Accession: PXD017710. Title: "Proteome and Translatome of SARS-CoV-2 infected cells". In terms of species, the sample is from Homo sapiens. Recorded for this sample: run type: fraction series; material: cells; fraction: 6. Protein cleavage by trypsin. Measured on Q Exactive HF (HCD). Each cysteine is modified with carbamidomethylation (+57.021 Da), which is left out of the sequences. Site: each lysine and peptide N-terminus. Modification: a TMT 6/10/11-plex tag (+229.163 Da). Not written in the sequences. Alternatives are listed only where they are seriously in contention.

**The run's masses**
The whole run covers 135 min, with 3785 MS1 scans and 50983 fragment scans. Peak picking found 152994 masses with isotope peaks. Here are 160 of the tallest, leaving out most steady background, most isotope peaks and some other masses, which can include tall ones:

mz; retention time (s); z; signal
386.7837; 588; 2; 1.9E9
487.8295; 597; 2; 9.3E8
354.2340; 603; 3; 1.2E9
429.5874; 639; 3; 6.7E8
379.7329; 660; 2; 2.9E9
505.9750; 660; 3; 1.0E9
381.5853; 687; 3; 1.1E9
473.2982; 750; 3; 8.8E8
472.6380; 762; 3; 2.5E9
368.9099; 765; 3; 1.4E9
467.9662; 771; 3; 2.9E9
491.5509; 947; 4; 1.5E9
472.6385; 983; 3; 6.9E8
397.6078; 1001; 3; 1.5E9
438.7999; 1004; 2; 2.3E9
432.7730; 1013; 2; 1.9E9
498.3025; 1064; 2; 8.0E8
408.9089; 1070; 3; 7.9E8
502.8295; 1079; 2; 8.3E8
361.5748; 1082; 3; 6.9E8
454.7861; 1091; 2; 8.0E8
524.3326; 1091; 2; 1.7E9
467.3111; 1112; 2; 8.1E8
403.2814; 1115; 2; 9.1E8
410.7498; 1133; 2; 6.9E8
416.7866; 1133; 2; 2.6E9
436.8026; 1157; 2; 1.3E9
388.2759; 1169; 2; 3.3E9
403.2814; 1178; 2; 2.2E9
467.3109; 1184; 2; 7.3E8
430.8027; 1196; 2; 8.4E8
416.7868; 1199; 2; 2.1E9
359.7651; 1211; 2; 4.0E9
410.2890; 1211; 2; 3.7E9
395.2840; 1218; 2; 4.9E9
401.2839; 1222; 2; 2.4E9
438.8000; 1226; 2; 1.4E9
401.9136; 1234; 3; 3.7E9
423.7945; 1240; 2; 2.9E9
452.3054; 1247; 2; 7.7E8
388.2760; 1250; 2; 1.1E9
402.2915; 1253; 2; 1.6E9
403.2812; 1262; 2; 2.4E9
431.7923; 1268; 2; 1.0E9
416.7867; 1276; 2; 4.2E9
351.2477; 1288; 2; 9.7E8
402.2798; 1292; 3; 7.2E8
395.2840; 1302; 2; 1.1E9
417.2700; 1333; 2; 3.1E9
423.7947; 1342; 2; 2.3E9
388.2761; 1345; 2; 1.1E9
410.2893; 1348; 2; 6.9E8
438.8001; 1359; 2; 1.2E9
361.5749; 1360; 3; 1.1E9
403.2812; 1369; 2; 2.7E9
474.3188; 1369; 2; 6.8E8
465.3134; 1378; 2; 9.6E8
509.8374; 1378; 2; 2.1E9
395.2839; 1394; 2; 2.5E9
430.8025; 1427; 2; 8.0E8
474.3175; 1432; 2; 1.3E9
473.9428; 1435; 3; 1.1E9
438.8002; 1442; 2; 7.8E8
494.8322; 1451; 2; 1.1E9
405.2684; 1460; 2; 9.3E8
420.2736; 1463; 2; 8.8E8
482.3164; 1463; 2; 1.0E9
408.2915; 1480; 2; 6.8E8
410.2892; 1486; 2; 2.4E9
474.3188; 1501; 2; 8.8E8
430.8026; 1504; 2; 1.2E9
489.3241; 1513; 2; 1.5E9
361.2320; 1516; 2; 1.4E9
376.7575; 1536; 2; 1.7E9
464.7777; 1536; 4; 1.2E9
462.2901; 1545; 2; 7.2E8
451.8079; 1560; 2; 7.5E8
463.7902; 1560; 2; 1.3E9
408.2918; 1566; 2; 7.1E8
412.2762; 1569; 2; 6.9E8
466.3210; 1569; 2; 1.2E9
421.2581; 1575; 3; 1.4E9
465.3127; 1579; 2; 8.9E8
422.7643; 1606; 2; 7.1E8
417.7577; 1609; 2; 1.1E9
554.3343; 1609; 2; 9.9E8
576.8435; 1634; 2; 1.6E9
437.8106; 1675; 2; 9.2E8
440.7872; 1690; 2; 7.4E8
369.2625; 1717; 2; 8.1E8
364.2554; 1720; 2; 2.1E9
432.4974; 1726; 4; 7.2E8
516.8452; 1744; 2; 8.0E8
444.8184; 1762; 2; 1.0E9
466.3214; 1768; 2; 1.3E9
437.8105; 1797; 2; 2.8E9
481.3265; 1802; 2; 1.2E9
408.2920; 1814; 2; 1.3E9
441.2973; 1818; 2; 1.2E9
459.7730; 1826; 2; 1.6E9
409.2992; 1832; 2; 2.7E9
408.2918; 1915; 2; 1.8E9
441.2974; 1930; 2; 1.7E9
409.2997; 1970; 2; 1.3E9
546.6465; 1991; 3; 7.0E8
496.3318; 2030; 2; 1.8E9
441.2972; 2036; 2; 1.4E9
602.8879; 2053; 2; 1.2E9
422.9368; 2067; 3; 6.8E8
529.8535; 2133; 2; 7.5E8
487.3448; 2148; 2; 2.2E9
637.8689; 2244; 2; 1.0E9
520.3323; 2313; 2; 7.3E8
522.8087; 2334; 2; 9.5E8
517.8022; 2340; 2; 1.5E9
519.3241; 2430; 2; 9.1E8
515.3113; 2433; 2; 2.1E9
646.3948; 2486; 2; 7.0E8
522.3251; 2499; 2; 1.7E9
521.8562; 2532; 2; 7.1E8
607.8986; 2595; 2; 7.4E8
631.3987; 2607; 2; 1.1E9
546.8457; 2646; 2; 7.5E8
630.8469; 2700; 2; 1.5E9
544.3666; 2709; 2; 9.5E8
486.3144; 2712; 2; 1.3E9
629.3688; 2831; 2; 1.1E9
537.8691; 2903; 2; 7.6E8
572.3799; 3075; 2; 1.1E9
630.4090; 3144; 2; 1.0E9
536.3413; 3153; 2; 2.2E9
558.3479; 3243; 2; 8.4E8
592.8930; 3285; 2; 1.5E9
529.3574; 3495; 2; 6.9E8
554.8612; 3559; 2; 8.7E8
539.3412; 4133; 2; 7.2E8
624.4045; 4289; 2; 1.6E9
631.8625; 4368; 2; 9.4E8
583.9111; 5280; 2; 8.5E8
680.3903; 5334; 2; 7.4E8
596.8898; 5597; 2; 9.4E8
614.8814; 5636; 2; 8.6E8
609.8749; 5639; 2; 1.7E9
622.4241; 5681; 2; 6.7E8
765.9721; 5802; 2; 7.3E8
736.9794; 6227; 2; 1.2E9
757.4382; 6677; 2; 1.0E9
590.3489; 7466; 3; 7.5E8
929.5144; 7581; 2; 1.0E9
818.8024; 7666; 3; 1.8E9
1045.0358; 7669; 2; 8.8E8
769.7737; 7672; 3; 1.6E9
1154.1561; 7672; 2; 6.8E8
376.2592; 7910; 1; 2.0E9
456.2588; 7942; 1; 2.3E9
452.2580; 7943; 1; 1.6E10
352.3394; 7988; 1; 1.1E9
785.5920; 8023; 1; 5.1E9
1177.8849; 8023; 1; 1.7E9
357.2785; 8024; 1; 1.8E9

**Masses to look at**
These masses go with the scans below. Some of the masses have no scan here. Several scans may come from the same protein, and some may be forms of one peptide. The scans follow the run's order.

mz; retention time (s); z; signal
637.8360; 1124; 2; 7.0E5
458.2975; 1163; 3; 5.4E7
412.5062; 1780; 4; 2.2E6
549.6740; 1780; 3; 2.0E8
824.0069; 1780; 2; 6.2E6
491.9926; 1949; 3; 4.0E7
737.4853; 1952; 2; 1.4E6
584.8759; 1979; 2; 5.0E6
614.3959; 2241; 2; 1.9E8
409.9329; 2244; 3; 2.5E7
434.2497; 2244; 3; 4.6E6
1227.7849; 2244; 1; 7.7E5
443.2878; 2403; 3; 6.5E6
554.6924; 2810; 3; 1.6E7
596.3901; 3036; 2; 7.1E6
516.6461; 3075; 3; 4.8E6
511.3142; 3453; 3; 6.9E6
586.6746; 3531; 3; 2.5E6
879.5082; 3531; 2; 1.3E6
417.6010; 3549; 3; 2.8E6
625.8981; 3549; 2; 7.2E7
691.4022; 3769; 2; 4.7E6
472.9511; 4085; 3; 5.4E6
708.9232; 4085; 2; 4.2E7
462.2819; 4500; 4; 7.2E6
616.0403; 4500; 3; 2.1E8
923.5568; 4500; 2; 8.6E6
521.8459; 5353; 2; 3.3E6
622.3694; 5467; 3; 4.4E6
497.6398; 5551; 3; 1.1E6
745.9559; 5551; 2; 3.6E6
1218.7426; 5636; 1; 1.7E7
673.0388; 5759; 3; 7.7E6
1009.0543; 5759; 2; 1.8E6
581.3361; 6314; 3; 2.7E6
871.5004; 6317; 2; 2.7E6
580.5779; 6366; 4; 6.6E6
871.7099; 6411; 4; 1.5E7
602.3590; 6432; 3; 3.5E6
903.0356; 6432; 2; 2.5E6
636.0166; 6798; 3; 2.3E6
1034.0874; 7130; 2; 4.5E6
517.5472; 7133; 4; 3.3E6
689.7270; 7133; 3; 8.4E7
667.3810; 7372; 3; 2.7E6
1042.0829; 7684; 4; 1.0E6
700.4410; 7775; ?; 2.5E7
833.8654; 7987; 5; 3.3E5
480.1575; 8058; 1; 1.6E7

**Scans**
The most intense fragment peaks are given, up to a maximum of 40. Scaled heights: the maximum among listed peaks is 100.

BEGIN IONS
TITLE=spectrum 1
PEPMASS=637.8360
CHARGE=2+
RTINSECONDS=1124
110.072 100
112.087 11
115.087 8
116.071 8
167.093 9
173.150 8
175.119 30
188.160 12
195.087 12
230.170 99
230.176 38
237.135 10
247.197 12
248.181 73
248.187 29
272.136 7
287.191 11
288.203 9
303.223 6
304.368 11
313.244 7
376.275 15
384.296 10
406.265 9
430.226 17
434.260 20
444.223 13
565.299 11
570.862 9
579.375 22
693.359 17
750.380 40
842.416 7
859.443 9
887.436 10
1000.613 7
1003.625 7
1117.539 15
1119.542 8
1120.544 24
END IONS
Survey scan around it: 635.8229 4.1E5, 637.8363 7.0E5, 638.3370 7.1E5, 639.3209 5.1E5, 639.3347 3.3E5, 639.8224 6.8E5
Matched peaks: y1+ +R (175.12) | b1+ +G (287.19) | b2+ +F (434.26) | b3+ +M (565.30) | b4+ +Q (693.36) | b5+ +G (750.38) | b6+ +H (887.44) | b6++ (444.22) | y2-NH3+ (272.14) | a2+ (406.27) | a6+ (859.44) | immonium H (110.07) | immonium R-NH3 (112.09) | whole tag (230.17)
Candidate sequences:
#1 GFMQGHVNR	high, 99%
Source protein: ATP-dependent DNA/RNA helicase DHX36 (DHX36, Q9H2U1)

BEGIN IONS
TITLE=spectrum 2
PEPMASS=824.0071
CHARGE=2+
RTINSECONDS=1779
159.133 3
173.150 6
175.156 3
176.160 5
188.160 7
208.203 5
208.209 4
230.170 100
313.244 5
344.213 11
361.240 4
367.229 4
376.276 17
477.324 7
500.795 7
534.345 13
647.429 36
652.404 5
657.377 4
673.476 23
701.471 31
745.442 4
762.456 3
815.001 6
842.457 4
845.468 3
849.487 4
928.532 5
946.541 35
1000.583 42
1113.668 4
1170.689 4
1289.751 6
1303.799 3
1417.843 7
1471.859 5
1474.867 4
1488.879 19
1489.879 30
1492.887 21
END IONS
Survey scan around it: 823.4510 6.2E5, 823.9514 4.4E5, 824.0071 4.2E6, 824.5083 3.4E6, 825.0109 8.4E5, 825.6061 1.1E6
Matched peaks: y1+ +K (376.28) | y2+ +T (477.32) | y3+ +G (534.35) | y4+ +L (647.43) | y5+ +D (762.46) | y6+ +S (849.49) | y7+ +P (946.54) | y8+ +K (1303.80) | y8++ (652.40) | b1+ +N (344.21) | b2+ +K (701.47) | b5+ +PSD (1000.58) | b5++ (500.80) | b6+ +L (1113.67) | b7+ +G (1170.69) | y7-H2O+ (928.53) | a2+ (673.48) | p-H2O++ (815.00) | internal KPSD (657.38) | whole tag (230.17)
Candidate sequences:
#1 NKPSDLGTK	high, 99%
Source protein: Stress-induced-phosphoprotein 1 (STIP1, P31948)

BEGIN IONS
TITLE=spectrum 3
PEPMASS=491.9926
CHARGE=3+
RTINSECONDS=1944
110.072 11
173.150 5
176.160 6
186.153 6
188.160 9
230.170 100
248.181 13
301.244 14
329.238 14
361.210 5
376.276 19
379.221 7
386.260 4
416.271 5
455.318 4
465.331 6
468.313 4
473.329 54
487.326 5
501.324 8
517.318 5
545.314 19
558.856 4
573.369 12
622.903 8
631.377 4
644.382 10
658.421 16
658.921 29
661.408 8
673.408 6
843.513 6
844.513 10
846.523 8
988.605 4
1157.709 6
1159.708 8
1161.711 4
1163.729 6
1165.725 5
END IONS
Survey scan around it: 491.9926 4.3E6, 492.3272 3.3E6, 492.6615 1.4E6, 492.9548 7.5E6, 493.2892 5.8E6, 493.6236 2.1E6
Matched peaks: y1+ +K (376.28) | y2+ +P (473.33) | y4++ +VK (465.33) | y6++ +SE (573.37) | b1+ +V (329.24) | b2+ +S (416.27) | b3+ +E (545.31) | b4+ +V (644.38) | b5++ +K (501.32) | y2-H2O+ (455.32) | a1+ (301.24) | a3+ (517.32) | internal SEVK (673.41) | whole tag (230.17)
Candidate sequences:
#1 VSEVKPK	high, 99%
Source protein: DNA replication licensing factor MCM7 (MCM7, P33993)

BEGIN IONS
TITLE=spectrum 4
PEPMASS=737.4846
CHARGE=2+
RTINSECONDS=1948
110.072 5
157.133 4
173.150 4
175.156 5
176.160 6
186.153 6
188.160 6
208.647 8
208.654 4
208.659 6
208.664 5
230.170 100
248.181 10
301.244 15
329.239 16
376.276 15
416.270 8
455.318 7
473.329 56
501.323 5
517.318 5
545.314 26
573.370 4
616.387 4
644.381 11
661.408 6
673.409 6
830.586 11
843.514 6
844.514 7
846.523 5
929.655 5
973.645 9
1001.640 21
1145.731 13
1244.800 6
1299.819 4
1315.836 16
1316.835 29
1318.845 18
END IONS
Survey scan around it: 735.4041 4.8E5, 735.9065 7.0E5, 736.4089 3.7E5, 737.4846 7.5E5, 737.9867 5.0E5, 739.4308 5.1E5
Same neutral mass as scan 3, at another charge and at about the same time. The peaks in common include scan 3's b1+, b2+, b3+, b4+, b5++, y1+, y2+ and y6++.
Matched peaks: y1+ +K (376.28) | y2+ +P (473.33) | y3+ +K (830.59) | y4+ +V (929.66) | y6+ +SE (1145.73) | y6++ (573.37) | b1+ +V (329.24) | b2+ +S (416.27) | b3+ +E (545.31) | b4+ +V (644.38) | b5+ +K (1001.64) | b5++ (501.32) | y2-H2O+ (455.32) | a1+ (301.24) | a3+ (517.32) | a4+ (616.39) | a5+ (973.65) | internal SEVK (673.41) | whole tag (230.17)
Candidate sequences:
#1 VSEVKPK	high, 99%
Source protein: DNA replication licensing factor MCM7 (MCM7, P33993)

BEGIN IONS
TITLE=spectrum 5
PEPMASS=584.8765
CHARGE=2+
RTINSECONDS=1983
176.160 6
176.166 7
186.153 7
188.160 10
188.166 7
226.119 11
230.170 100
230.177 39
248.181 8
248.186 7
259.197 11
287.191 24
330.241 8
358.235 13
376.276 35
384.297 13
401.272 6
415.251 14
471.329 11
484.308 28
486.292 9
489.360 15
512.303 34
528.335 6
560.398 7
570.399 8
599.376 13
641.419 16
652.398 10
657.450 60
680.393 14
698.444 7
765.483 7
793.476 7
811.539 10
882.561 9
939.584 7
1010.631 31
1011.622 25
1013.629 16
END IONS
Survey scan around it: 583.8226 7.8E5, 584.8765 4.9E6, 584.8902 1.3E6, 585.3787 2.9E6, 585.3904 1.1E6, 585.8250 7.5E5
Matched peaks: y1+ +K (376.28) | y2+ +L (489.36) | y3+ +A (560.40) | y4+ +P (657.45) | y6+ +PQ (882.56) | b1+ +G (287.19) | b3+ +PQ (512.30) | b5+ +PA (680.39) | b6+ +L (793.48) | a1+ (259.20) | a3+ (484.31) | a5+ (652.40) | a6+ (765.48) | whole tag (230.17)
Candidate sequences:
#1 GPQPALK	high, 99%
Source protein: Protein phosphatase Slingshot homolog 3 (SSH3, Q8TE77)

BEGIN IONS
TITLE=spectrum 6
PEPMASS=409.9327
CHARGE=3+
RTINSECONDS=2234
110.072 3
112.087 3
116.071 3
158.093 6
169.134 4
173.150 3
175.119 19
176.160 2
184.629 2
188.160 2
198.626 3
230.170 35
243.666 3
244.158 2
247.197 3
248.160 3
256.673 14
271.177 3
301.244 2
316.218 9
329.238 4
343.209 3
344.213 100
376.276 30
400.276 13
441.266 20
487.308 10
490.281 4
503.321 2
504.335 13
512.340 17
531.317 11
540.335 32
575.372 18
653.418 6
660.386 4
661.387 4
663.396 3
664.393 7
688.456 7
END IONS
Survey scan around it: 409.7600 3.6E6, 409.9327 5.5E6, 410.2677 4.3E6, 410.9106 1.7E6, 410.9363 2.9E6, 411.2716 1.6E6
Matched peaks: y1+ +K (376.28) | y2+ +Q (504.34) | y3+ +A (575.37) | y4+ +I (688.46) | b1+ +N (344.21) | b2+ +P (441.27) | b3+ +V (540.34) | b4+ +I (653.42) | y2-NH3+ (487.31) | y2-NH3++ (244.16) | a1+ (316.22) | a3+ (512.34) | whole tag (230.17)
Candidate sequences:
#1 NPVIAQK	high, 99%
Source protein: Stress-induced-phosphoprotein 1 (STIP1, P31948)

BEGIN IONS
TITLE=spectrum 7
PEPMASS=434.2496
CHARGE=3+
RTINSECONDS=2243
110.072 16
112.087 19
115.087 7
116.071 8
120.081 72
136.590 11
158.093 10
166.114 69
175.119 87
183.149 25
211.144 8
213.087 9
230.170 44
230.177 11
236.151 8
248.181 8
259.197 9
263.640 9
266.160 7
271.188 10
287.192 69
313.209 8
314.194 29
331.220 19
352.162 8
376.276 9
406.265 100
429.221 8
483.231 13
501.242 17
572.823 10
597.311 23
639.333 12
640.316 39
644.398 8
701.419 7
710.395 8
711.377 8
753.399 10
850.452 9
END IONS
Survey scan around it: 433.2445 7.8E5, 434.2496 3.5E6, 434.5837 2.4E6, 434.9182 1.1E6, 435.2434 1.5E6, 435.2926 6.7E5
Matched peaks: y1+ +R (175.12) | y2+ +R (331.22) | y2++ (166.11) | b1+ +G (287.19) | b4+ +FPL (644.40) | b5+ +G (701.42) | y1-NH3+ (158.09) | y2-H2O+ (313.21) | y2-NH3+ (314.19) | y3-NH3+ (429.22) | y4-NH3++ (263.64) | y6-H2O+ (639.33) | y6-NH3+ (640.32) | y7-NH3+ (753.40) | y8-NH3+ (850.45) | a1+ (259.20) | a2+ (406.27) | internal PL-CO (183.15) | internal PL (211.14) | internal PD (213.09) | immonium R-NH3 (112.09) | immonium F (120.08) | whole tag (230.17)
Candidate sequences:
#1 GFPLGGPDRR	high, 99%
Source protein: RNA-binding protein 15 (RBM15, Q96T37) (or a close relative)

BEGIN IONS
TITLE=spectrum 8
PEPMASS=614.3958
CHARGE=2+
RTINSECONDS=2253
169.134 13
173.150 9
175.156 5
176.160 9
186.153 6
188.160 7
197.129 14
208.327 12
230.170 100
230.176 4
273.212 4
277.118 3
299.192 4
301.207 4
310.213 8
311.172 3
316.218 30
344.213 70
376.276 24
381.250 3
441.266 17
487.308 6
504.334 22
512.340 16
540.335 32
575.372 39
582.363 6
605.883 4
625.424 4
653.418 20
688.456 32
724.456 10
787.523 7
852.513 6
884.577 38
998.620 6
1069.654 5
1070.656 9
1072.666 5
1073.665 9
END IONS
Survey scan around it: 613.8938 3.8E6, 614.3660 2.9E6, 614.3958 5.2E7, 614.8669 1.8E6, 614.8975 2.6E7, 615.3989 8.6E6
The same neutral mass as scan 6, in a different charge state and at about the same time. Recurring here: scan 6's b1+, b2+, b3+, b4+, y1+, y2+, y3+ and y4+.
Matched peaks: y1+ +K (376.28) | y2+ +Q (504.33) | y3+ +A (575.37) | y4+ +I (688.46) | y5+ +V (787.52) | y6+ +P (884.58) | b1+ +N (344.21) | b2+ +P (441.27) | b3+ +V (540.34) | b4+ +I (653.42) | b5+ +A (724.46) | b6+ +Q (852.51) | y2-NH3+ (487.31) | a1+ (316.22) | a3+ (512.34) | a4+ (625.42) | p-NH3++ (605.88) | internal PV-CO (169.13) | internal PV (197.13) | internal PVI (310.21) | internal PVIA (381.25) | whole tag (230.17)
Candidate sequences:
#1 NPVIAQK	high, 99%
Source protein: Stress-induced-phosphoprotein 1 (STIP1, P31948)

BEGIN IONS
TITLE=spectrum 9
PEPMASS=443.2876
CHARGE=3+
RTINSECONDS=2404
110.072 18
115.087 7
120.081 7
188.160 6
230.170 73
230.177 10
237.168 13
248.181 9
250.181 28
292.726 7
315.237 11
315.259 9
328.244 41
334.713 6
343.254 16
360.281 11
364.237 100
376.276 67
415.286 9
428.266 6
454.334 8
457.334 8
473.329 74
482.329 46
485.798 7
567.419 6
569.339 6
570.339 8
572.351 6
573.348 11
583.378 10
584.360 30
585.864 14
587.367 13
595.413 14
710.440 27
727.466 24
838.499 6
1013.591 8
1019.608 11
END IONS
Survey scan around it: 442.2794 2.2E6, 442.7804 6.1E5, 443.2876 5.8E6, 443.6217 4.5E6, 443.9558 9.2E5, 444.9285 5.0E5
Matched peaks: y1+ +K (376.28) | y2+ +P (473.33) | y2++ (237.17) | b1+ +L (343.25) | b2++ +R (250.18) | b4+ +LD (727.47) | b4++ (364.24) | b5++ +Q (428.27) | y3-H2O+ (583.38) | y3-NH3+ (584.36) | b2-NH3+ (482.33) | b3-NH3+ (595.41) | b4-NH3+ (710.44) | b5-NH3+ (838.50) | a1+ (315.26) | whole tag (230.17)
Candidate sequences:
#1 LRLDQPK	high, 99%
Source protein: RNA-binding protein 15 (RBM15, Q96T37) (or a close relative)

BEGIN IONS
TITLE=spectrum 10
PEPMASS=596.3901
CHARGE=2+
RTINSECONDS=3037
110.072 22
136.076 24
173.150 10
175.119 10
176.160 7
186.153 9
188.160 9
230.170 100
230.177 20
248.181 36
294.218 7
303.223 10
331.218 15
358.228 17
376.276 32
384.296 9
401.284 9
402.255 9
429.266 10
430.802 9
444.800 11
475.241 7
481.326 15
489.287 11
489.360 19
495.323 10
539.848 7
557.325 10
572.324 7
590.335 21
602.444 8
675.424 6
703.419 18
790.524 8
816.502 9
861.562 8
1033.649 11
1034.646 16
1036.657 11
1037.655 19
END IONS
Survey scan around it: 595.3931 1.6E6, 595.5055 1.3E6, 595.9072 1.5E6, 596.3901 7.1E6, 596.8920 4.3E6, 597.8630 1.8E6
Matched peaks: y1+ +K (376.28) | y2+ +L (489.36) | y3+ +L (602.44) | y5+ +ST (790.52) | y6+ +A (861.56) | b1+ +T (331.22) | b2+ +A (402.26) | b3+ +S (489.29) | b4+ +T (590.34) | b5+ +L (703.42) | b6+ +L (816.50) | b4-H2O+ (572.32) | a1+ (303.22) | a5+ (675.42) | whole tag (230.17)
Candidate sequences:
#1 TASTLLK	fairly high, 85%

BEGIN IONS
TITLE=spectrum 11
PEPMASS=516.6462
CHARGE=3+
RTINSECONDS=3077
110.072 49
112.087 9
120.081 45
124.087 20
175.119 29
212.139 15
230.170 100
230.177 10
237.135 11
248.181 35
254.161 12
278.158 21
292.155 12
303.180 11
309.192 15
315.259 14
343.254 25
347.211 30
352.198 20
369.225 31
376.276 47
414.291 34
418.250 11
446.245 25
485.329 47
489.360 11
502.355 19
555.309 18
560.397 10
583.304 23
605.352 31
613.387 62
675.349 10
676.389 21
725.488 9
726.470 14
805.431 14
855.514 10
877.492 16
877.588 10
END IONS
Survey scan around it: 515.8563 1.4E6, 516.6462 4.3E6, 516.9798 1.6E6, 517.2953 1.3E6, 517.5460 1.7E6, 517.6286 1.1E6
Matched peaks: y1+ +R (175.12) | y3+ +PP (369.23) | y6++ +APR (347.21) | b1+ +L (343.25) | b2+ +A (414.29) | b3+ +A (485.33) | b4+ +Q (613.39) | b5+ +L (726.47) | b6+ +E (855.51) | y2-H2O+ (254.16) | y3-NH3+ (352.20) | y5-NH3+ (605.35) | y5-NH3++ (303.18) | y6-NH3+ (676.39) | y7-NH3+ (805.43) | a1+ (315.26) | immonium R-NH3 (112.09) | whole tag (230.17)
Candidate sequences:
#1 LAAQLEAPRPPR	high, 99%
Source protein: Protein phosphatase Slingshot homolog 3 (SSH3, Q8TE77)

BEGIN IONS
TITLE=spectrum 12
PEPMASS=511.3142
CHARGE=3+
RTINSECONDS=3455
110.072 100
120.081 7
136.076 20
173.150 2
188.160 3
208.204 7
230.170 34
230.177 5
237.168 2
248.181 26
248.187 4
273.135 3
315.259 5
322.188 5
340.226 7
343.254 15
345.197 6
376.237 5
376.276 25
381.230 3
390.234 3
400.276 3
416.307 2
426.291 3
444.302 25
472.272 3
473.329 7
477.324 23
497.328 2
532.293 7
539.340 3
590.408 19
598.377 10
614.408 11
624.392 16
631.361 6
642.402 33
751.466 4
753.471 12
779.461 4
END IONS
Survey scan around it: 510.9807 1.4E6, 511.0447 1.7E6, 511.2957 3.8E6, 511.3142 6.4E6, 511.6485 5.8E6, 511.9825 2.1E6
Matched peaks: nothing assigned
Candidate sequences: unidentified

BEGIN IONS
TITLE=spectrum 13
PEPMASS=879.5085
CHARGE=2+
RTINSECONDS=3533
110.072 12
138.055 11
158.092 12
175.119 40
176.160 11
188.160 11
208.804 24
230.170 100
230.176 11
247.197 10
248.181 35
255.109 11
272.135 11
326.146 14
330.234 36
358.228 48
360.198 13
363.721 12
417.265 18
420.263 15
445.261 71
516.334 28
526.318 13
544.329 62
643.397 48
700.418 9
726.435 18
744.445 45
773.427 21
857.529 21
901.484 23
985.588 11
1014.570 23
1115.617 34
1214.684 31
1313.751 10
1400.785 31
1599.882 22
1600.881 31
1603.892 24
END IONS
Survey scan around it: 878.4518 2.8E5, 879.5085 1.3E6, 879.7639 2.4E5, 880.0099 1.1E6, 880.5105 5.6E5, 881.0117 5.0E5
Matched peaks: y1+ +R (175.12) | y3+ +AN (360.20) | y8+ (773.43) | y9+ +Q (901.48) | y10+ +L (1014.57) | y11+ +T (1115.62) | y12+ +V (1214.68) | y13+ +V (1313.75) | y14+ +S (1400.79) | b1+ +Q (358.23) | b2+ +S (445.26) | b3+ +V (544.33) | b4+ +V (643.40) | b5+ +T (744.45) | b6+ +L (857.53) | b7+ +Q (985.59) | y1-NH3+ (158.09) | y2-NH3+ (272.14) | b3-H2O+ (526.32) | b5-H2O+ (726.44) | a1+ (330.23) | a2+ (417.27) | a3+ (516.33) | whole tag (230.17)
Candidate sequences:
#1 QSVVTLQGSAVVANR	high, 99%
Source protein: Protein phosphatase Slingshot homolog 3 (SSH3, Q8TE77)

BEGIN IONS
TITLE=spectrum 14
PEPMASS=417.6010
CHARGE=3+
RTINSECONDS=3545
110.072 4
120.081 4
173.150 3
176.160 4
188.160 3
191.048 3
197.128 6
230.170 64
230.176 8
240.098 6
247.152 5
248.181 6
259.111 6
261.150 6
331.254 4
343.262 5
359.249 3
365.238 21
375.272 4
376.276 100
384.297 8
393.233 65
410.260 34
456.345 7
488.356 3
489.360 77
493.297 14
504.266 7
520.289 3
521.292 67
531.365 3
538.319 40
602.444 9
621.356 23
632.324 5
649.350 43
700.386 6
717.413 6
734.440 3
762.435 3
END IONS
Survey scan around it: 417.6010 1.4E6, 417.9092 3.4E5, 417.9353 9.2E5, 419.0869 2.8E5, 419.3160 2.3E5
Matched peaks: y1+ +K (376.28) | y2+ +I (489.36) | y3+ +L (602.44) | b3+ +FGS (521.29) | b4+ +Q (649.35) | b5+ +L (762.44) | y1-NH3+ (359.25) | b4-NH3+ (632.32) | a3+ (493.30) | a4+ (621.36) | a5+ (734.44) | immonium F (120.08) | whole tag (230.17)
Candidate sequences:
#1 FGSQLIK	fairly high, 90%
Source protein: Beta-alanine-activating enzyme (AASDH, Q4L235)

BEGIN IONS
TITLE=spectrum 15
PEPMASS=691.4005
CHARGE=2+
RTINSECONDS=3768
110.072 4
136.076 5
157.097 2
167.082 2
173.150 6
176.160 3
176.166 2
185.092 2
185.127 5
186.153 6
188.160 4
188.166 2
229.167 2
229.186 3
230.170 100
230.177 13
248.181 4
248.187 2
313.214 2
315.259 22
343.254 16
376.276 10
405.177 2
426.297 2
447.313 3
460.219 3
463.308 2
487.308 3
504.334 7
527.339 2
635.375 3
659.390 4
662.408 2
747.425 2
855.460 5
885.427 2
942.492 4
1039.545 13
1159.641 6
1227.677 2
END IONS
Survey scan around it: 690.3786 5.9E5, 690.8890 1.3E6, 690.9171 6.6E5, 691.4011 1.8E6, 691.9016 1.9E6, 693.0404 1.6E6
Matched peaks: y1+ +K (376.28) | y2+ +Q (504.33) | y3+ +M (635.38) | y5+ +YG (855.46) | y6+ +S (942.49) | y7+ +P (1039.55) | b1+ +L (343.25) | b3+ +PS (527.34) | b5+ +YG (747.43) | y2-NH3+ (487.31) | a1+ (315.26) | internal PSYG (405.18) | immonium Y (136.08) | whole tag (230.17)
Candidate sequences:
#1 LPSYGMQK	high, 99%
Source protein: ATP-dependent DNA/RNA helicase DHX36 (DHX36, Q9H2U1)

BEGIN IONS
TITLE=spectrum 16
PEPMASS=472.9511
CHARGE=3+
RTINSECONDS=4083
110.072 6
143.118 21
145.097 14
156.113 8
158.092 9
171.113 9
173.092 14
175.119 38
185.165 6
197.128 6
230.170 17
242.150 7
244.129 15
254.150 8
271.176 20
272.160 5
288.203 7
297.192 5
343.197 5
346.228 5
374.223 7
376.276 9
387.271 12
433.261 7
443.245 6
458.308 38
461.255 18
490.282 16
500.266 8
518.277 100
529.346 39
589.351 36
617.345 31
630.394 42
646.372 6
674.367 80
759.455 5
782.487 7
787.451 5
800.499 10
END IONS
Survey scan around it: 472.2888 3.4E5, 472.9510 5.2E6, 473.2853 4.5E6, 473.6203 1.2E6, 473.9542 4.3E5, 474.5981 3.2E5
Matched peaks: y1+ +R (175.12) | y2+ +L (288.20) | y3+ +V (387.27) | y4+ +A (458.31) | y5+ +A (529.35) | y6+ +T (630.39) | y8+ +GL (800.50) | b2+ +GS (374.22) | b3+ +S (461.26) | b4+ +G (518.28) | b5+ +V (617.35) | b6+ +G (674.37) | b7+ +L (787.45) | y1-NH3+ (158.09) | y2-NH3+ (271.18) | y8-H2O+ (782.49) | b3-H2O+ (443.25) | b4-H2O+ (500.27) | a2+ (346.23) | a3+ (433.26) | a4+ (490.28) | a5+ (589.35) | a6+ (646.37) | a7+ (759.46) | internal GL-CO (143.12) | internal TA-CO (145.10) | internal GL (171.11) | internal TA (173.09) | internal AAV (242.15) | internal SGV (244.13) | internal GLT-H2O (254.15) | internal GLT (272.16) | internal GLTA (343.20) | whole tag (230.17)
Candidate sequences:
#1 GSSGVGLTAAVLR	high, 99%
Source protein: DNA replication licensing factor MCM7 (MCM7, P33993)

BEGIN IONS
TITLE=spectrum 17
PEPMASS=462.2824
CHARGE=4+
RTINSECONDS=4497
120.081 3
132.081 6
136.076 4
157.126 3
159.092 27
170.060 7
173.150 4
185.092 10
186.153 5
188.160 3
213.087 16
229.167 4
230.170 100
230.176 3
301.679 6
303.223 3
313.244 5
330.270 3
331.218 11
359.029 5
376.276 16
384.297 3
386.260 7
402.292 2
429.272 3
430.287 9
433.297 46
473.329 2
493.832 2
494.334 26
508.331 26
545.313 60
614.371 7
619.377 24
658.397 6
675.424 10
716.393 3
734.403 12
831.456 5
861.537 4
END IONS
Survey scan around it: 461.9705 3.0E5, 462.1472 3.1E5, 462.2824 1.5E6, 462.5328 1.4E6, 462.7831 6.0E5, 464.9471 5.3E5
Matched peaks: y1+ +K (376.28) | y2+ +G (433.30) | y3+ +W (619.38) | y4+ +D (734.40) | y5+ +P (831.46) | b1+ +T (331.22) | b2+ +V (430.29) | b3+ +D (545.31) | b4+ +L (658.40) | b5++ +K (508.33) | b7++ +PD (614.37) | y3-NH3++ (301.68) | y4-H2O+ (716.39) | a1+ (303.22) | a2+ (402.29) | internal PD-CO (185.09) | internal PD (213.09) | immonium W (159.09) | whole tag (230.17)
Candidate sequences:
#1 TVDLKPDWGK	high, 99%
Source protein: Stress-induced-phosphoprotein 1 (STIP1, P31948)

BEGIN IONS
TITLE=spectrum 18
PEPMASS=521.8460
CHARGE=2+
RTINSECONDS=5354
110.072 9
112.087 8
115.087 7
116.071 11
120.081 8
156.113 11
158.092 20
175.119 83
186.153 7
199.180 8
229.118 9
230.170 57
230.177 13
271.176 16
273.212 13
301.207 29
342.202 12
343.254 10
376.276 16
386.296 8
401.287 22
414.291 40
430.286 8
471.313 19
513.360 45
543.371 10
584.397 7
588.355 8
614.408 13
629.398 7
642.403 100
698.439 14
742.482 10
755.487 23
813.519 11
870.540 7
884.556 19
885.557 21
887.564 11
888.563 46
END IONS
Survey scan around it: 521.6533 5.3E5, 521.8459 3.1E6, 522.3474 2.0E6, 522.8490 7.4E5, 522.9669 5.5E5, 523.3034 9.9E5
Matched peaks: y1+ +R (175.12) | y3+ +LL (401.29) | y5+ +VE (629.40) | y6+ +L (742.48) | b1+ +A (301.21) | b2+ +L (414.29) | b3+ +V (513.36) | b4+ +E (642.40) | b5+ +L (755.49) | y1-NH3+ (158.09) | y2-NH3+ (271.18) | a1+ (273.21) | a2+ (386.30) | a4+ (614.41) | internal VE (229.12) | internal LVE (342.20) | immonium R-NH3 (112.09) | whole tag (230.17)
Candidate sequences:
#1 ALVELLR	fairly high, 90%
#2 ALLDIIR	very low, 5%
The evidence is split between these peptides.
Source protein: Rho guanine nucleotide exchange factor 2 (ARHGEF2, Q92974)

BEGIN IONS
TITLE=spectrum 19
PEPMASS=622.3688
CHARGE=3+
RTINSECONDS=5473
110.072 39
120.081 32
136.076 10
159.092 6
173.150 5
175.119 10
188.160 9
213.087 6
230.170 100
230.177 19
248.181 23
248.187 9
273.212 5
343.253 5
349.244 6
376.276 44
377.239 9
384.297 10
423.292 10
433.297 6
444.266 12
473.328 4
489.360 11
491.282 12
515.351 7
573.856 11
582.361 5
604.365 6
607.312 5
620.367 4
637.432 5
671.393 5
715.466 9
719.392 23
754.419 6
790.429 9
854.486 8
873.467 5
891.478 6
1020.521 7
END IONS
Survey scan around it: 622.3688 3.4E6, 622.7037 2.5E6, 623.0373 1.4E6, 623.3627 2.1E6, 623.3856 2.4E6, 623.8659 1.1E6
Matched peaks: y1+ +K (376.28) | y5++ (423.29) | y8++ +ATE (573.86) | b1+ +F (377.24) | b2+ +N (491.28) | b3+ +L (604.37) | b4+ +D (719.39) | b5+ +A (790.43) | b6+ +T (891.48) | b7+ +E (1020.52) | y2-NH3+ (515.35) | y4-NH3+ (715.47) | b6-H2O+ (873.47) | a1+ (349.24) | immonium F (120.08) | whole tag (230.17)
Candidate sequences:
#1 FNLDATELSIRK	high, 99%
Source protein: Syntaxin-6 (STX6, O43752)

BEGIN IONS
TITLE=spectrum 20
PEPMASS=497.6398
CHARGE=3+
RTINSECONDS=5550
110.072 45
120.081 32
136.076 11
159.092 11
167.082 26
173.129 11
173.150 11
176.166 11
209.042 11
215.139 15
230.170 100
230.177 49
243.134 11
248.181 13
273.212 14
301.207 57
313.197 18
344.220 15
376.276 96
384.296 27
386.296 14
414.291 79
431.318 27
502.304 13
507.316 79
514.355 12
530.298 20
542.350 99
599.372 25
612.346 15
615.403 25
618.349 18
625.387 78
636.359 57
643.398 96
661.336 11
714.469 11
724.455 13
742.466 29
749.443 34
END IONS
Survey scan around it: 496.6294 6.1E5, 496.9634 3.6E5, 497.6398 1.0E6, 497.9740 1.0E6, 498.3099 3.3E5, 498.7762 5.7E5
Matched peaks: y1+ +K (376.28) | y2+ +M (507.32) | y3+ +E (636.36) | y4+ +I (749.44) | b1+ +A (301.21) | b2+ +L (414.29) | b3+ +Q (542.35) | b4+ +T (643.40) | b5+ +V (742.47) | y3-H2O+ (618.35) | b4-H2O+ (625.39) | b5-H2O+ (724.46) | a1+ (273.21) | a2+ (386.30) | a3+ (514.36) | a4+ (615.40) | a5+ (714.47) | internal IE-CO (215.14) | internal IE (243.13) | whole tag (230.17)
Candidate sequences:
#1 ALQTVIEMK	high, 99%
Source protein: ELKS/Rab6-interacting/CAST family member 1 (ERC1, Q8IUD2) (or a close relative)

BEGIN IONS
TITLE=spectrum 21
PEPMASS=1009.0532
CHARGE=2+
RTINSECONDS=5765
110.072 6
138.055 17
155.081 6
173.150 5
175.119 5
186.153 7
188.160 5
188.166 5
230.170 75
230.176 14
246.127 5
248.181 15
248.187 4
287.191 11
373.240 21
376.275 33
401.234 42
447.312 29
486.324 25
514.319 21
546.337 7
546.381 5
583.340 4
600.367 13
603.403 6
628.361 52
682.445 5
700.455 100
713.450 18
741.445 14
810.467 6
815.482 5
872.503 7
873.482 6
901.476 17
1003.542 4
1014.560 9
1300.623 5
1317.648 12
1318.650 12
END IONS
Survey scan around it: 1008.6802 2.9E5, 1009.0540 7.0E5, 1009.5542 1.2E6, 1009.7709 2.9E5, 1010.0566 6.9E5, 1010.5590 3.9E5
Matched peaks: y1+ +K (376.28) | y2+ +A (447.31) | y3+ +V (546.38) | y4+ +G (603.40) | y5+ +P (700.46) | y6+ +D (815.48) | y7+ +G (872.50) | y8+ +M (1003.54) | b1+ +G (287.19) | b2+ +N (401.23) | b3+ +I (514.32) | b4+ +N (628.36) | b5+ +I (741.45) | b6+ +C (901.48) | b7+ +L (1014.56) | b10+ +MGD (1317.65) | b10-NH3+ (1300.62) | a2+ (373.24) | a3+ (486.32) | a4+ (600.37) | a5+ (713.45) | a6+ (873.48) | internal PG (155.08) | whole tag (230.17) | b10+ 13C (1318.65)
Candidate sequences:
#1 GNINICLMGDPGVAK	high, 99%
Source protein: DNA replication licensing factor MCM7 (MCM7, P33993)

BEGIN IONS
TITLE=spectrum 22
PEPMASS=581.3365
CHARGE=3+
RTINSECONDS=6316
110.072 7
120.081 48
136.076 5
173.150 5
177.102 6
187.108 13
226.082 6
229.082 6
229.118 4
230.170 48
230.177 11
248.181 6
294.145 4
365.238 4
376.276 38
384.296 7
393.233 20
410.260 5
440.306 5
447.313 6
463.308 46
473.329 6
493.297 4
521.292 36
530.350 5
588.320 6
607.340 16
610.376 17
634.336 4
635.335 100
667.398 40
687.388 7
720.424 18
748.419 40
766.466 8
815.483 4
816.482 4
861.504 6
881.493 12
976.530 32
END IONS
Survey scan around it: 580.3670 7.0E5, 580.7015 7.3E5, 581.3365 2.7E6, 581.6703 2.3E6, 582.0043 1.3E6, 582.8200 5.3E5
Matched peaks: y1+ +K (376.28) | y2+ +S (463.31) | y3+ +F (610.38) | y4+ +G (667.40) | y5+ +V (766.47) | y6+ +D (881.49) | b1+ +Y (393.23) | b2+ +Q (521.29) | b3+ +N (635.34) | b4+ +L (748.42) | b5+ +I (861.50) | b6+ +D (976.53) | a1+ (365.24) | a2+ (493.30) | a3+ (607.34) | a4+ (720.42) | internal ID (229.12) | immonium F (120.08) | immonium Y (136.08) | whole tag (230.17)
Candidate sequences:
#1 YQNLIDVGFSK	high, 99%
Source protein: Cell division cycle protein 23 homolog (CDC23, Q9UJX2)

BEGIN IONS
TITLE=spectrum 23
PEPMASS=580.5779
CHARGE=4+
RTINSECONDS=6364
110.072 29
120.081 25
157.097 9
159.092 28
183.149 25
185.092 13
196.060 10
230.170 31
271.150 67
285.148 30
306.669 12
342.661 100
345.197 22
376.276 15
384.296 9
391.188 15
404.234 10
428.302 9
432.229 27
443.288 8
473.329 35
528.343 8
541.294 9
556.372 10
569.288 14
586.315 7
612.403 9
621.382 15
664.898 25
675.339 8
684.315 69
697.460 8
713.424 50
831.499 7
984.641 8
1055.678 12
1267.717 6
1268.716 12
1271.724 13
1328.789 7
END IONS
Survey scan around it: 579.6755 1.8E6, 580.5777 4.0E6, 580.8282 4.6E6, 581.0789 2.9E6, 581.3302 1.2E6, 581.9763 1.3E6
Matched peaks: y1+ +K (376.28) | y2+ +P (473.33) | y5++ +LLR (428.30) | y6+ +E (984.64) | y7+ +A (1055.68) | y7++ (528.34) | y8++ +W (621.38) | y9+ +S (1328.79) | y9++ (664.90) | y10++ +P (713.42) | b1+ +D (345.20) | b2+ +S (432.23) | b3+ +H (569.29) | b3++ (285.15) | b4+ +D (684.32) | b4++ (342.66) | b5++ +P (391.19) | y3-NH3+ (612.40) | a2+ (404.23) | a3+ (541.29) | internal PS-CO (157.10) | internal PS (185.09) | immonium H (110.07) | immonium W (159.09) | whole tag (230.17)
Candidate sequences:
#1 DSHDPLPSWAELLRPK	high, 99%
Source protein: Pre-B-cell leukemia transcription factor-interacting protein 1 (PBXIP1, Q96AQ6)

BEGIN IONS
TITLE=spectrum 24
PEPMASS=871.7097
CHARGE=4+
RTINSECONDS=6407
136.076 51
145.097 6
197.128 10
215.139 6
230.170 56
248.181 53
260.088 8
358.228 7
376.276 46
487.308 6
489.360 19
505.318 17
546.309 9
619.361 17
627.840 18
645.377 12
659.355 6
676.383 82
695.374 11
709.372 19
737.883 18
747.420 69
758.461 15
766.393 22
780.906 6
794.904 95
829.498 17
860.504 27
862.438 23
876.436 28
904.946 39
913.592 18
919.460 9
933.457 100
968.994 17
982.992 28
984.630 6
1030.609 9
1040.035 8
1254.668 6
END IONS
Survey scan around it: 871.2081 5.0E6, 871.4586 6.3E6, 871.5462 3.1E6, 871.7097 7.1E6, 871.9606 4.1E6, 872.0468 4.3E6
Matched peaks: nothing assigned
Candidate sequences: not identified
Some peaks fit a peptide that may have been co-isolated: QSTVLAPVIDLK (2+, m/z 871.55): y1+ (376.28) | y2+ (489.36) | b3+ (546.31) | b4+ (645.38) | b5+ (758.46) | b6+ (829.50) | y6+ (913.59) | y7+ (984.63)

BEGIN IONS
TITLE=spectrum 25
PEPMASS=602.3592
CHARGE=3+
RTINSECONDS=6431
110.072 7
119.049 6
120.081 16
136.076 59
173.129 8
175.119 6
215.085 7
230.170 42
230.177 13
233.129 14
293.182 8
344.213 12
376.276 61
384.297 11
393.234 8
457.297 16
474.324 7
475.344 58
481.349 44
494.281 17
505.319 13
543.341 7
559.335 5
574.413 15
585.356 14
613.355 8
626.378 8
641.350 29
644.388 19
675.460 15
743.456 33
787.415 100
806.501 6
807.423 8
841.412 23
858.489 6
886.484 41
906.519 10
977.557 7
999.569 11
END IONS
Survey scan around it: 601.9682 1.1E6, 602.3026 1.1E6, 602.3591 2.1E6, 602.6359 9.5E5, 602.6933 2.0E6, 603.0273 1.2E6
Matched peaks: y1+ +K (376.28) | y2+ +V (475.34) | y3+ +V (574.41) | y4+ +T (675.46) | y5+ +M (806.50) | b1+ +N (344.21) | b2+ +L (457.30) | b3+ +Q (585.36) | b5+ +SD (787.42) | b6+ +V (886.48) | b7+ +L (999.57) | a6+ (858.49) | whole tag (230.17)
Candidate sequences:
#1 NLQSDVLMTVVK	high, 99%
Source protein: ATP-dependent DNA/RNA helicase DHX36 (DHX36, Q9H2U1)

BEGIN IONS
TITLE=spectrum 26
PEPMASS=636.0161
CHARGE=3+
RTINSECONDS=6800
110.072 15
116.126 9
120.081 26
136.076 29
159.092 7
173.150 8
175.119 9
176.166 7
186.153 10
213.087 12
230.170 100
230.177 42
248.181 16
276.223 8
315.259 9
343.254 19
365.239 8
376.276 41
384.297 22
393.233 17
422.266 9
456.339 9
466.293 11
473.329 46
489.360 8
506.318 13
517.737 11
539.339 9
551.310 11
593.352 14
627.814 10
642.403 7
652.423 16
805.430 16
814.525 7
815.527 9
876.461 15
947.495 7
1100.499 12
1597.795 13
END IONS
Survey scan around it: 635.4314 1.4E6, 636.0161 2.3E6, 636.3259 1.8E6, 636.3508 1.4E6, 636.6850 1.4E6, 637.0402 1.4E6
Matched peaks: nothing assigned
Candidate sequences: none found

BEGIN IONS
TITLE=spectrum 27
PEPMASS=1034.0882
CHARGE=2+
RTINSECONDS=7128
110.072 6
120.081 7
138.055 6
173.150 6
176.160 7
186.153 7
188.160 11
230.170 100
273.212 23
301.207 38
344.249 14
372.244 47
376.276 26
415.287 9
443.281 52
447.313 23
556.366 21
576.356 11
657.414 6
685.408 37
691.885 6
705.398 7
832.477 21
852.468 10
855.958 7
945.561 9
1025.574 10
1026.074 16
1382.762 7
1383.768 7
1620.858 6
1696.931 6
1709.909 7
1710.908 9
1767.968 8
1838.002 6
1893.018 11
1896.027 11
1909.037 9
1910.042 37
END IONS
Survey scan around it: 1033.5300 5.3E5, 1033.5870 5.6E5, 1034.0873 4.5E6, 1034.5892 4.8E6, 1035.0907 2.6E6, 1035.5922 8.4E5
Matched peaks: y1+ +K (376.28) | y2+ +A (447.31) | y3+ +E (576.36) | y4+ +E (705.40) | y5+ +F (852.47) | y9+ (1382.76) | y9++ (691.89) | b1+ +A (301.21) | b2+ +A (372.24) | b3+ +A (443.28) | b4+ +L (556.37) | b5+ +E (685.41) | b6+ +F (832.48) | b7+ +L (945.56) | b12+ (1620.86) | a1+ (273.21) | a2+ (344.25) | a3+ (415.29) | a5+ (657.41) | p-NH3++ (1025.57) | immonium F (120.08) | whole tag (230.17) | p-NH3++ 13C (1026.07) | y9+ 13C (1383.77)
Candidate sequences:
#1 AAALEFLNRFEEAK	high, 99%
Source protein: Stress-induced-phosphoprotein 1 (STIP1, P31948)

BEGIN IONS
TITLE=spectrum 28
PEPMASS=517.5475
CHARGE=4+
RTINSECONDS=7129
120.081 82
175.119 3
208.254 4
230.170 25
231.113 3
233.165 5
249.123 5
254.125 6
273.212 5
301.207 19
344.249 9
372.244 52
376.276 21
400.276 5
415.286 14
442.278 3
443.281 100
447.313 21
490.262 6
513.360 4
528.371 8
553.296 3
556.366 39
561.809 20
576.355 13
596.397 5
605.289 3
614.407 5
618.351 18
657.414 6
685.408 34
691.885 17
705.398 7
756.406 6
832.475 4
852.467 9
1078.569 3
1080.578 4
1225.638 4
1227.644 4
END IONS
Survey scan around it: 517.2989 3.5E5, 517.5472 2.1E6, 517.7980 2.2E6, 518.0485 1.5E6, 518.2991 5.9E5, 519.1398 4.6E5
The same neutral mass as scan 27, at another charge and at about the same time. Recurring here: scan 27's b5+, b6+, y1+, y2+, y3+, y4+, y5+ and y9++.
Matched peaks: y1+ +K (376.28) | y2+ +A (447.31) | y3+ +E (576.36) | y4+ +E (705.40) | y5+ +F (852.47) | y7++ +NR (561.81) | y8++ +L (618.35) | y9++ +F (691.89) | y10++ +E (756.41) | b1+ +A (301.21) | b2+ +A (372.24) | b3+ +A (443.28) | b4+ +L (556.37) | b5+ +E (685.41) | b6+ +F (832.48) | y7-NH3++ (553.30) | a1+ (273.21) | a2+ (344.25) | a3+ (415.29) | a4+ (528.37) | a5+ (657.41) | immonium F (120.08) | whole tag (230.17)
Candidate sequences:
#1 AAALEFLNRFEEAK	high, 99%
Source protein: Stress-induced-phosphoprotein 1 (STIP1, P31948)

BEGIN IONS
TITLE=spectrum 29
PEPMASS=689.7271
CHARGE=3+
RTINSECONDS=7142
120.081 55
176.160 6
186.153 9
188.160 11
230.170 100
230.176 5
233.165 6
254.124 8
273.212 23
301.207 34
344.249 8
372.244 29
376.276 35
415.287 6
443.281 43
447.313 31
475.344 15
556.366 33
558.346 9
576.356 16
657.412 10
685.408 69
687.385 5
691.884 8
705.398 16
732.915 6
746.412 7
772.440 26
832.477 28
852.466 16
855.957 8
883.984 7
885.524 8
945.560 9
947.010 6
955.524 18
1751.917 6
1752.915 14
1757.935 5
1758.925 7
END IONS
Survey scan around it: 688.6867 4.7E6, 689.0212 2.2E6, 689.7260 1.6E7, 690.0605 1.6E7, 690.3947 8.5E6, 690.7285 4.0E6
The same neutral mass as scan 28, in a different charge state and at about the same time. The peaks in common include that scan's b5+, b6+, y1+, y2+, y3+, y4+, y5+ and y9++.
Matched peaks: y1+ +K (376.28) | y2+ +A (447.31) | y3+ +E (576.36) | y4+ +E (705.40) | y5+ +F (852.47) | y9++ (691.88) | y13++ (883.98) | b1+ +A (301.21) | b2+ +A (372.24) | b3+ +A (443.28) | b4+ +L (556.37) | b5+ +E (685.41) | b6+ +F (832.48) | b7+ +L (945.56) | b11++ (746.41) | y3-H2O+ (558.35) | y4-H2O+ (687.39) | a1+ (273.21) | a2+ (344.25) | a3+ (415.29) | a5+ (657.41) | immonium F (120.08) | whole tag (230.17)
Candidate sequences:
#1 AAALEFLNRFEEAK	high, 99%
Source protein: Stress-induced-phosphoprotein 1 (STIP1, P31948)

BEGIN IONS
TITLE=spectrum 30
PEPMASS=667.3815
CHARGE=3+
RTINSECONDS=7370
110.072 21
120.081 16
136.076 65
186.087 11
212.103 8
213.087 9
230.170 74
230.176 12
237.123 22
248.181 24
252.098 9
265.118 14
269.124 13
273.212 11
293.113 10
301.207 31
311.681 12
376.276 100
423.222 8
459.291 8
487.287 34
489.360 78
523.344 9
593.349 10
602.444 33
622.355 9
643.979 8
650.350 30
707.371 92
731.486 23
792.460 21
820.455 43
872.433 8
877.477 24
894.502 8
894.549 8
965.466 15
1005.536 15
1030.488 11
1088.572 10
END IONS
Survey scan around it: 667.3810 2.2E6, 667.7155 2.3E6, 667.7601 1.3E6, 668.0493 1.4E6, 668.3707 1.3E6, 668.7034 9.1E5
Matched peaks: y1+ +K (376.28) | y2+ +L (489.36) | y3+ +I (602.44) | y4+ +E (731.49) | y5+ +Y (894.55) | b1+ +A (301.21) | b2+ +W (487.29) | b3+ +Y (650.35) | b4+ +G (707.37) | b5+ +L (820.46) | b6+ +G (877.48) | b7+ +Q (1005.54) | b8-H2O+ (1088.57) | a1+ (273.21) | a2+ (459.29) | a3+ (622.36) | a5+ (792.46) | internal GQ (186.09) | internal TY-CO (237.12) | internal TY (265.12) | internal YE (293.11) | immonium Y (136.08) | whole tag (230.17)
Candidate sequences:
#1 AWYGLGQTYEILK	high, 99%
Source protein: Cell division cycle protein 23 homolog (CDC23, Q9UJX2)

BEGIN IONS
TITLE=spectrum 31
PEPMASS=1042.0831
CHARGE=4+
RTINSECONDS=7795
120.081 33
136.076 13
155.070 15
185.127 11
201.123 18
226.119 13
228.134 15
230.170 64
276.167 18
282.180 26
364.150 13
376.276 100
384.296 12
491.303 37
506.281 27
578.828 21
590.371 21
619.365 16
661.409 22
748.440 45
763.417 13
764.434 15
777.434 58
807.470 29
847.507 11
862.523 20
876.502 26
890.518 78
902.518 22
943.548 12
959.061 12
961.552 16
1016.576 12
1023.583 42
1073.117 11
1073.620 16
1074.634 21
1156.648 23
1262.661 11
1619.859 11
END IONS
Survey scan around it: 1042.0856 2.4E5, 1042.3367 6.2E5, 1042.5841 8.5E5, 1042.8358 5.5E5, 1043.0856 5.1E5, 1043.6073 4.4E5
Matched peaks: y1+ +K (376.28) | y2+ +D (491.30) | y3+ +V (590.37) | y4+ +A (661.41) | y5+ +S (748.44) | y6+ +V (847.51) | y7+ +N (961.55) | y8+ +L (1074.63) | b2+ +FE (506.28) | b3+ +L (619.37) | b5+ +TG (777.43) | b6+ +I (890.52) | b15++ (902.52) | b16++ +I (959.06) | b17++ +E (1023.58) | b18++ +V (1073.12) | y7-H2O+ (943.55) | a6+ (862.52) | internal VT (201.12) | internal PQ (226.12) | internal LN (228.13) | internal TFD (364.15) | immonium F (120.08) | whole tag (230.17) | b18++ 13C (1073.62)
Candidate sequences:
#1 FELTGIPPAPR(me)GVPQIEVTFDIDANGILNVSAVDK	very low, 35%
Source protein: Heat shock cognate 71 kDa protein (HSPA8, P11142), if the peptide is right

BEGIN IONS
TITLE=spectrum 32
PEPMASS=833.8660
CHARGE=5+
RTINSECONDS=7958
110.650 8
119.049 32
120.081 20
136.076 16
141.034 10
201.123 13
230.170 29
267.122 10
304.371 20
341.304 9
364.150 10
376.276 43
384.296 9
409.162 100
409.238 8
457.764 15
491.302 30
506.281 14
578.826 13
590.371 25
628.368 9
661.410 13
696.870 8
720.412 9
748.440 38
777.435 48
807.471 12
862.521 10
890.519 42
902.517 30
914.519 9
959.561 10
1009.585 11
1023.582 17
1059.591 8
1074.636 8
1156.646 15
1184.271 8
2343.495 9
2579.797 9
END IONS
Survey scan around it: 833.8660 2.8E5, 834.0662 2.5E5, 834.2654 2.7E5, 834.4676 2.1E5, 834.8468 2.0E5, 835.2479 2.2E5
Matched peaks: y1+ +K (376.28) | y2+ +D (491.30) | y3+ +V (590.37) | y4+ +A (661.41) | y5+ +S (748.44) | y8+ +LNV (1074.64) | b2+ +FE (506.28) | b4+ +LT (720.41) | b5+ +G (777.44) | b6+ +I (890.52) | b15++ (902.52) | b17++ +IE (1023.58) | a6+ (862.52) | internal VT (201.12) | internal TFD (364.15) | immonium F (120.08) | whole tag (230.17)
Candidate sequences:
#1 FELTGIPPAPR(me)GVPQIEVTFDIDANGILNVSAVDK	very low, 35%
Source protein: Heat shock cognate 71 kDa protein (HSPA8, P11142), if the peptide is right

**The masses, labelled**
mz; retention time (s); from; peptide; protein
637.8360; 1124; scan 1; GFMQGHVNR; DHX36
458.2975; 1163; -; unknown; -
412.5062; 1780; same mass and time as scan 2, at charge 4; NKPSDLGTK; STIP1
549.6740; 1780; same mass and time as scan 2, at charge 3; NKPSDLGTK; STIP1
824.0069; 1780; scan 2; NKPSDLGTK; STIP1
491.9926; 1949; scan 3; VSEVKPK; MCM7
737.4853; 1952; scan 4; VSEVKPK; MCM7
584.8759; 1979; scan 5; GPQPALK; SSH3
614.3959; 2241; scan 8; NPVIAQK; STIP1
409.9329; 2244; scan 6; NPVIAQK; STIP1
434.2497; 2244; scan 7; GFPLGGPDRR; RBM15 (or a close relative)
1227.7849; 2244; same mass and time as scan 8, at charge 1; NPVIAQK; STIP1
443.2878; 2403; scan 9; LRLDQPK; RBM15 (or a close relative)
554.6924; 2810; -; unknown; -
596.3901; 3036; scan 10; TASTLLK; -
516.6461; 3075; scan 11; LAAQLEAPRPPR; SSH3
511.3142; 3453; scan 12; unknown; -
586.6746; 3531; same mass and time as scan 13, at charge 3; QSVVTLQGSAVVANR; SSH3
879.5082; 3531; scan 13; QSVVTLQGSAVVANR; SSH3
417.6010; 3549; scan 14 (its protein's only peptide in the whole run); FGSQLIK; AASDH (rests on one peptide)
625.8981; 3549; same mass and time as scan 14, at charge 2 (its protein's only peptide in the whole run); FGSQLIK; AASDH (rests on one peptide)
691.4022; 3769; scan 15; LPSYGMQK; DHX36
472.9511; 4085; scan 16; GSSGVGLTAAVLR; MCM7
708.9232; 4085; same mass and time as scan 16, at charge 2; GSSGVGLTAAVLR; MCM7
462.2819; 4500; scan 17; TVDLKPDWGK; STIP1
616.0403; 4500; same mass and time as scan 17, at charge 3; TVDLKPDWGK; STIP1
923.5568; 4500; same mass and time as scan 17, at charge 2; TVDLKPDWGK; STIP1
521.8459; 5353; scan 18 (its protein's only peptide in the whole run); ALVELLR; ARHGEF2 (rests on one peptide)
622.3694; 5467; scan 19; FNLDATELSIRK; STX6
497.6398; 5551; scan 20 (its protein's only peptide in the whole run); ALQTVIEMK; ERC1 (or a close relative) (rests on one peptide)
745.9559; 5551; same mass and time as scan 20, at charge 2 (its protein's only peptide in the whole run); ALQTVIEMK; ERC1 (or a close relative) (rests on one peptide)
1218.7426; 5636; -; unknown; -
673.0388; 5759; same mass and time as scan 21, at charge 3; GNINICLMGDPGVAK; MCM7
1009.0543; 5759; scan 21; GNINICLMGDPGVAK; MCM7
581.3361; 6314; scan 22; YQNLIDVGFSK; CDC23
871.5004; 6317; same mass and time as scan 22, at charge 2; YQNLIDVGFSK; CDC23
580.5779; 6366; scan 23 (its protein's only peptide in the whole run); DSHDPLPSWAELLRPK; PBXIP1 (rests on one peptide)
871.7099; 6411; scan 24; unknown; -
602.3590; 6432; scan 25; NLQSDVLMTVVK; DHX36
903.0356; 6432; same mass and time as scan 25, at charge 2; NLQSDVLMTVVK; DHX36
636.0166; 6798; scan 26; unknown; -
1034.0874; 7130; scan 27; AAALEFLNRFEEAK; STIP1
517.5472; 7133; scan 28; AAALEFLNRFEEAK; STIP1
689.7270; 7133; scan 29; AAALEFLNRFEEAK; STIP1
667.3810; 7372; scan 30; AWYGLGQTYEILK; CDC23
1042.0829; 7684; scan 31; FELTGIPPAPR(me)GVPQIEVTFDIDANGILNVSAVDK (only a guess); HSPA8, if the peptide is right
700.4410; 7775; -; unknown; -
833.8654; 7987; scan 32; FELTGIPPAPR(me)GVPQIEVTFDIDANGILNVSAVDK (only a guess); HSPA8, if the peptide is right
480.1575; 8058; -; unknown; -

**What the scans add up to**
- Scans 1, 15 and 25: 3 peptides of ATP-dependent DNA/RNA helicase DHX36 (DHX36, Q9H2U1). These scans cover residues 207-214, 340-351 and 421-429 of its 1008 residues.
- Scans 2, 6, 8, 17, 27, 28 and 29: 4 peptides of Stress-induced-phosphoprotein 1 (STIP1, P31948). These scans cover residues 64-73, 79-92, 161-169 and 524-530 of its 543 residues.
- Scans 3, 4, 16 and 21: 3 peptides of DNA replication licensing factor MCM7 (MCM7, P33993). These scans cover residues 170-176, 373-387 and 408-420 of its 719 residues.
- Scans 5, 11 and 13: 3 peptides of Protein phosphatase Slingshot homolog 3 (SSH3, Q8TE77). These scans cover residues 113-124, 592-598 and 601-615 of its 659 residues.
- Scans 7 and 9: 2 peptides of RNA-binding protein 15 (RBM15, Q96T37). These scans cover residues 512-521 and 835-841 of its 977 residues. Each could also come from a close relative.
- Scans 22 and 30: 2 peptides of Cell division cycle protein 23 homolog (CDC23, Q9UJX2). These scans cover residues 251-261 and 401-413 of its 597 residues.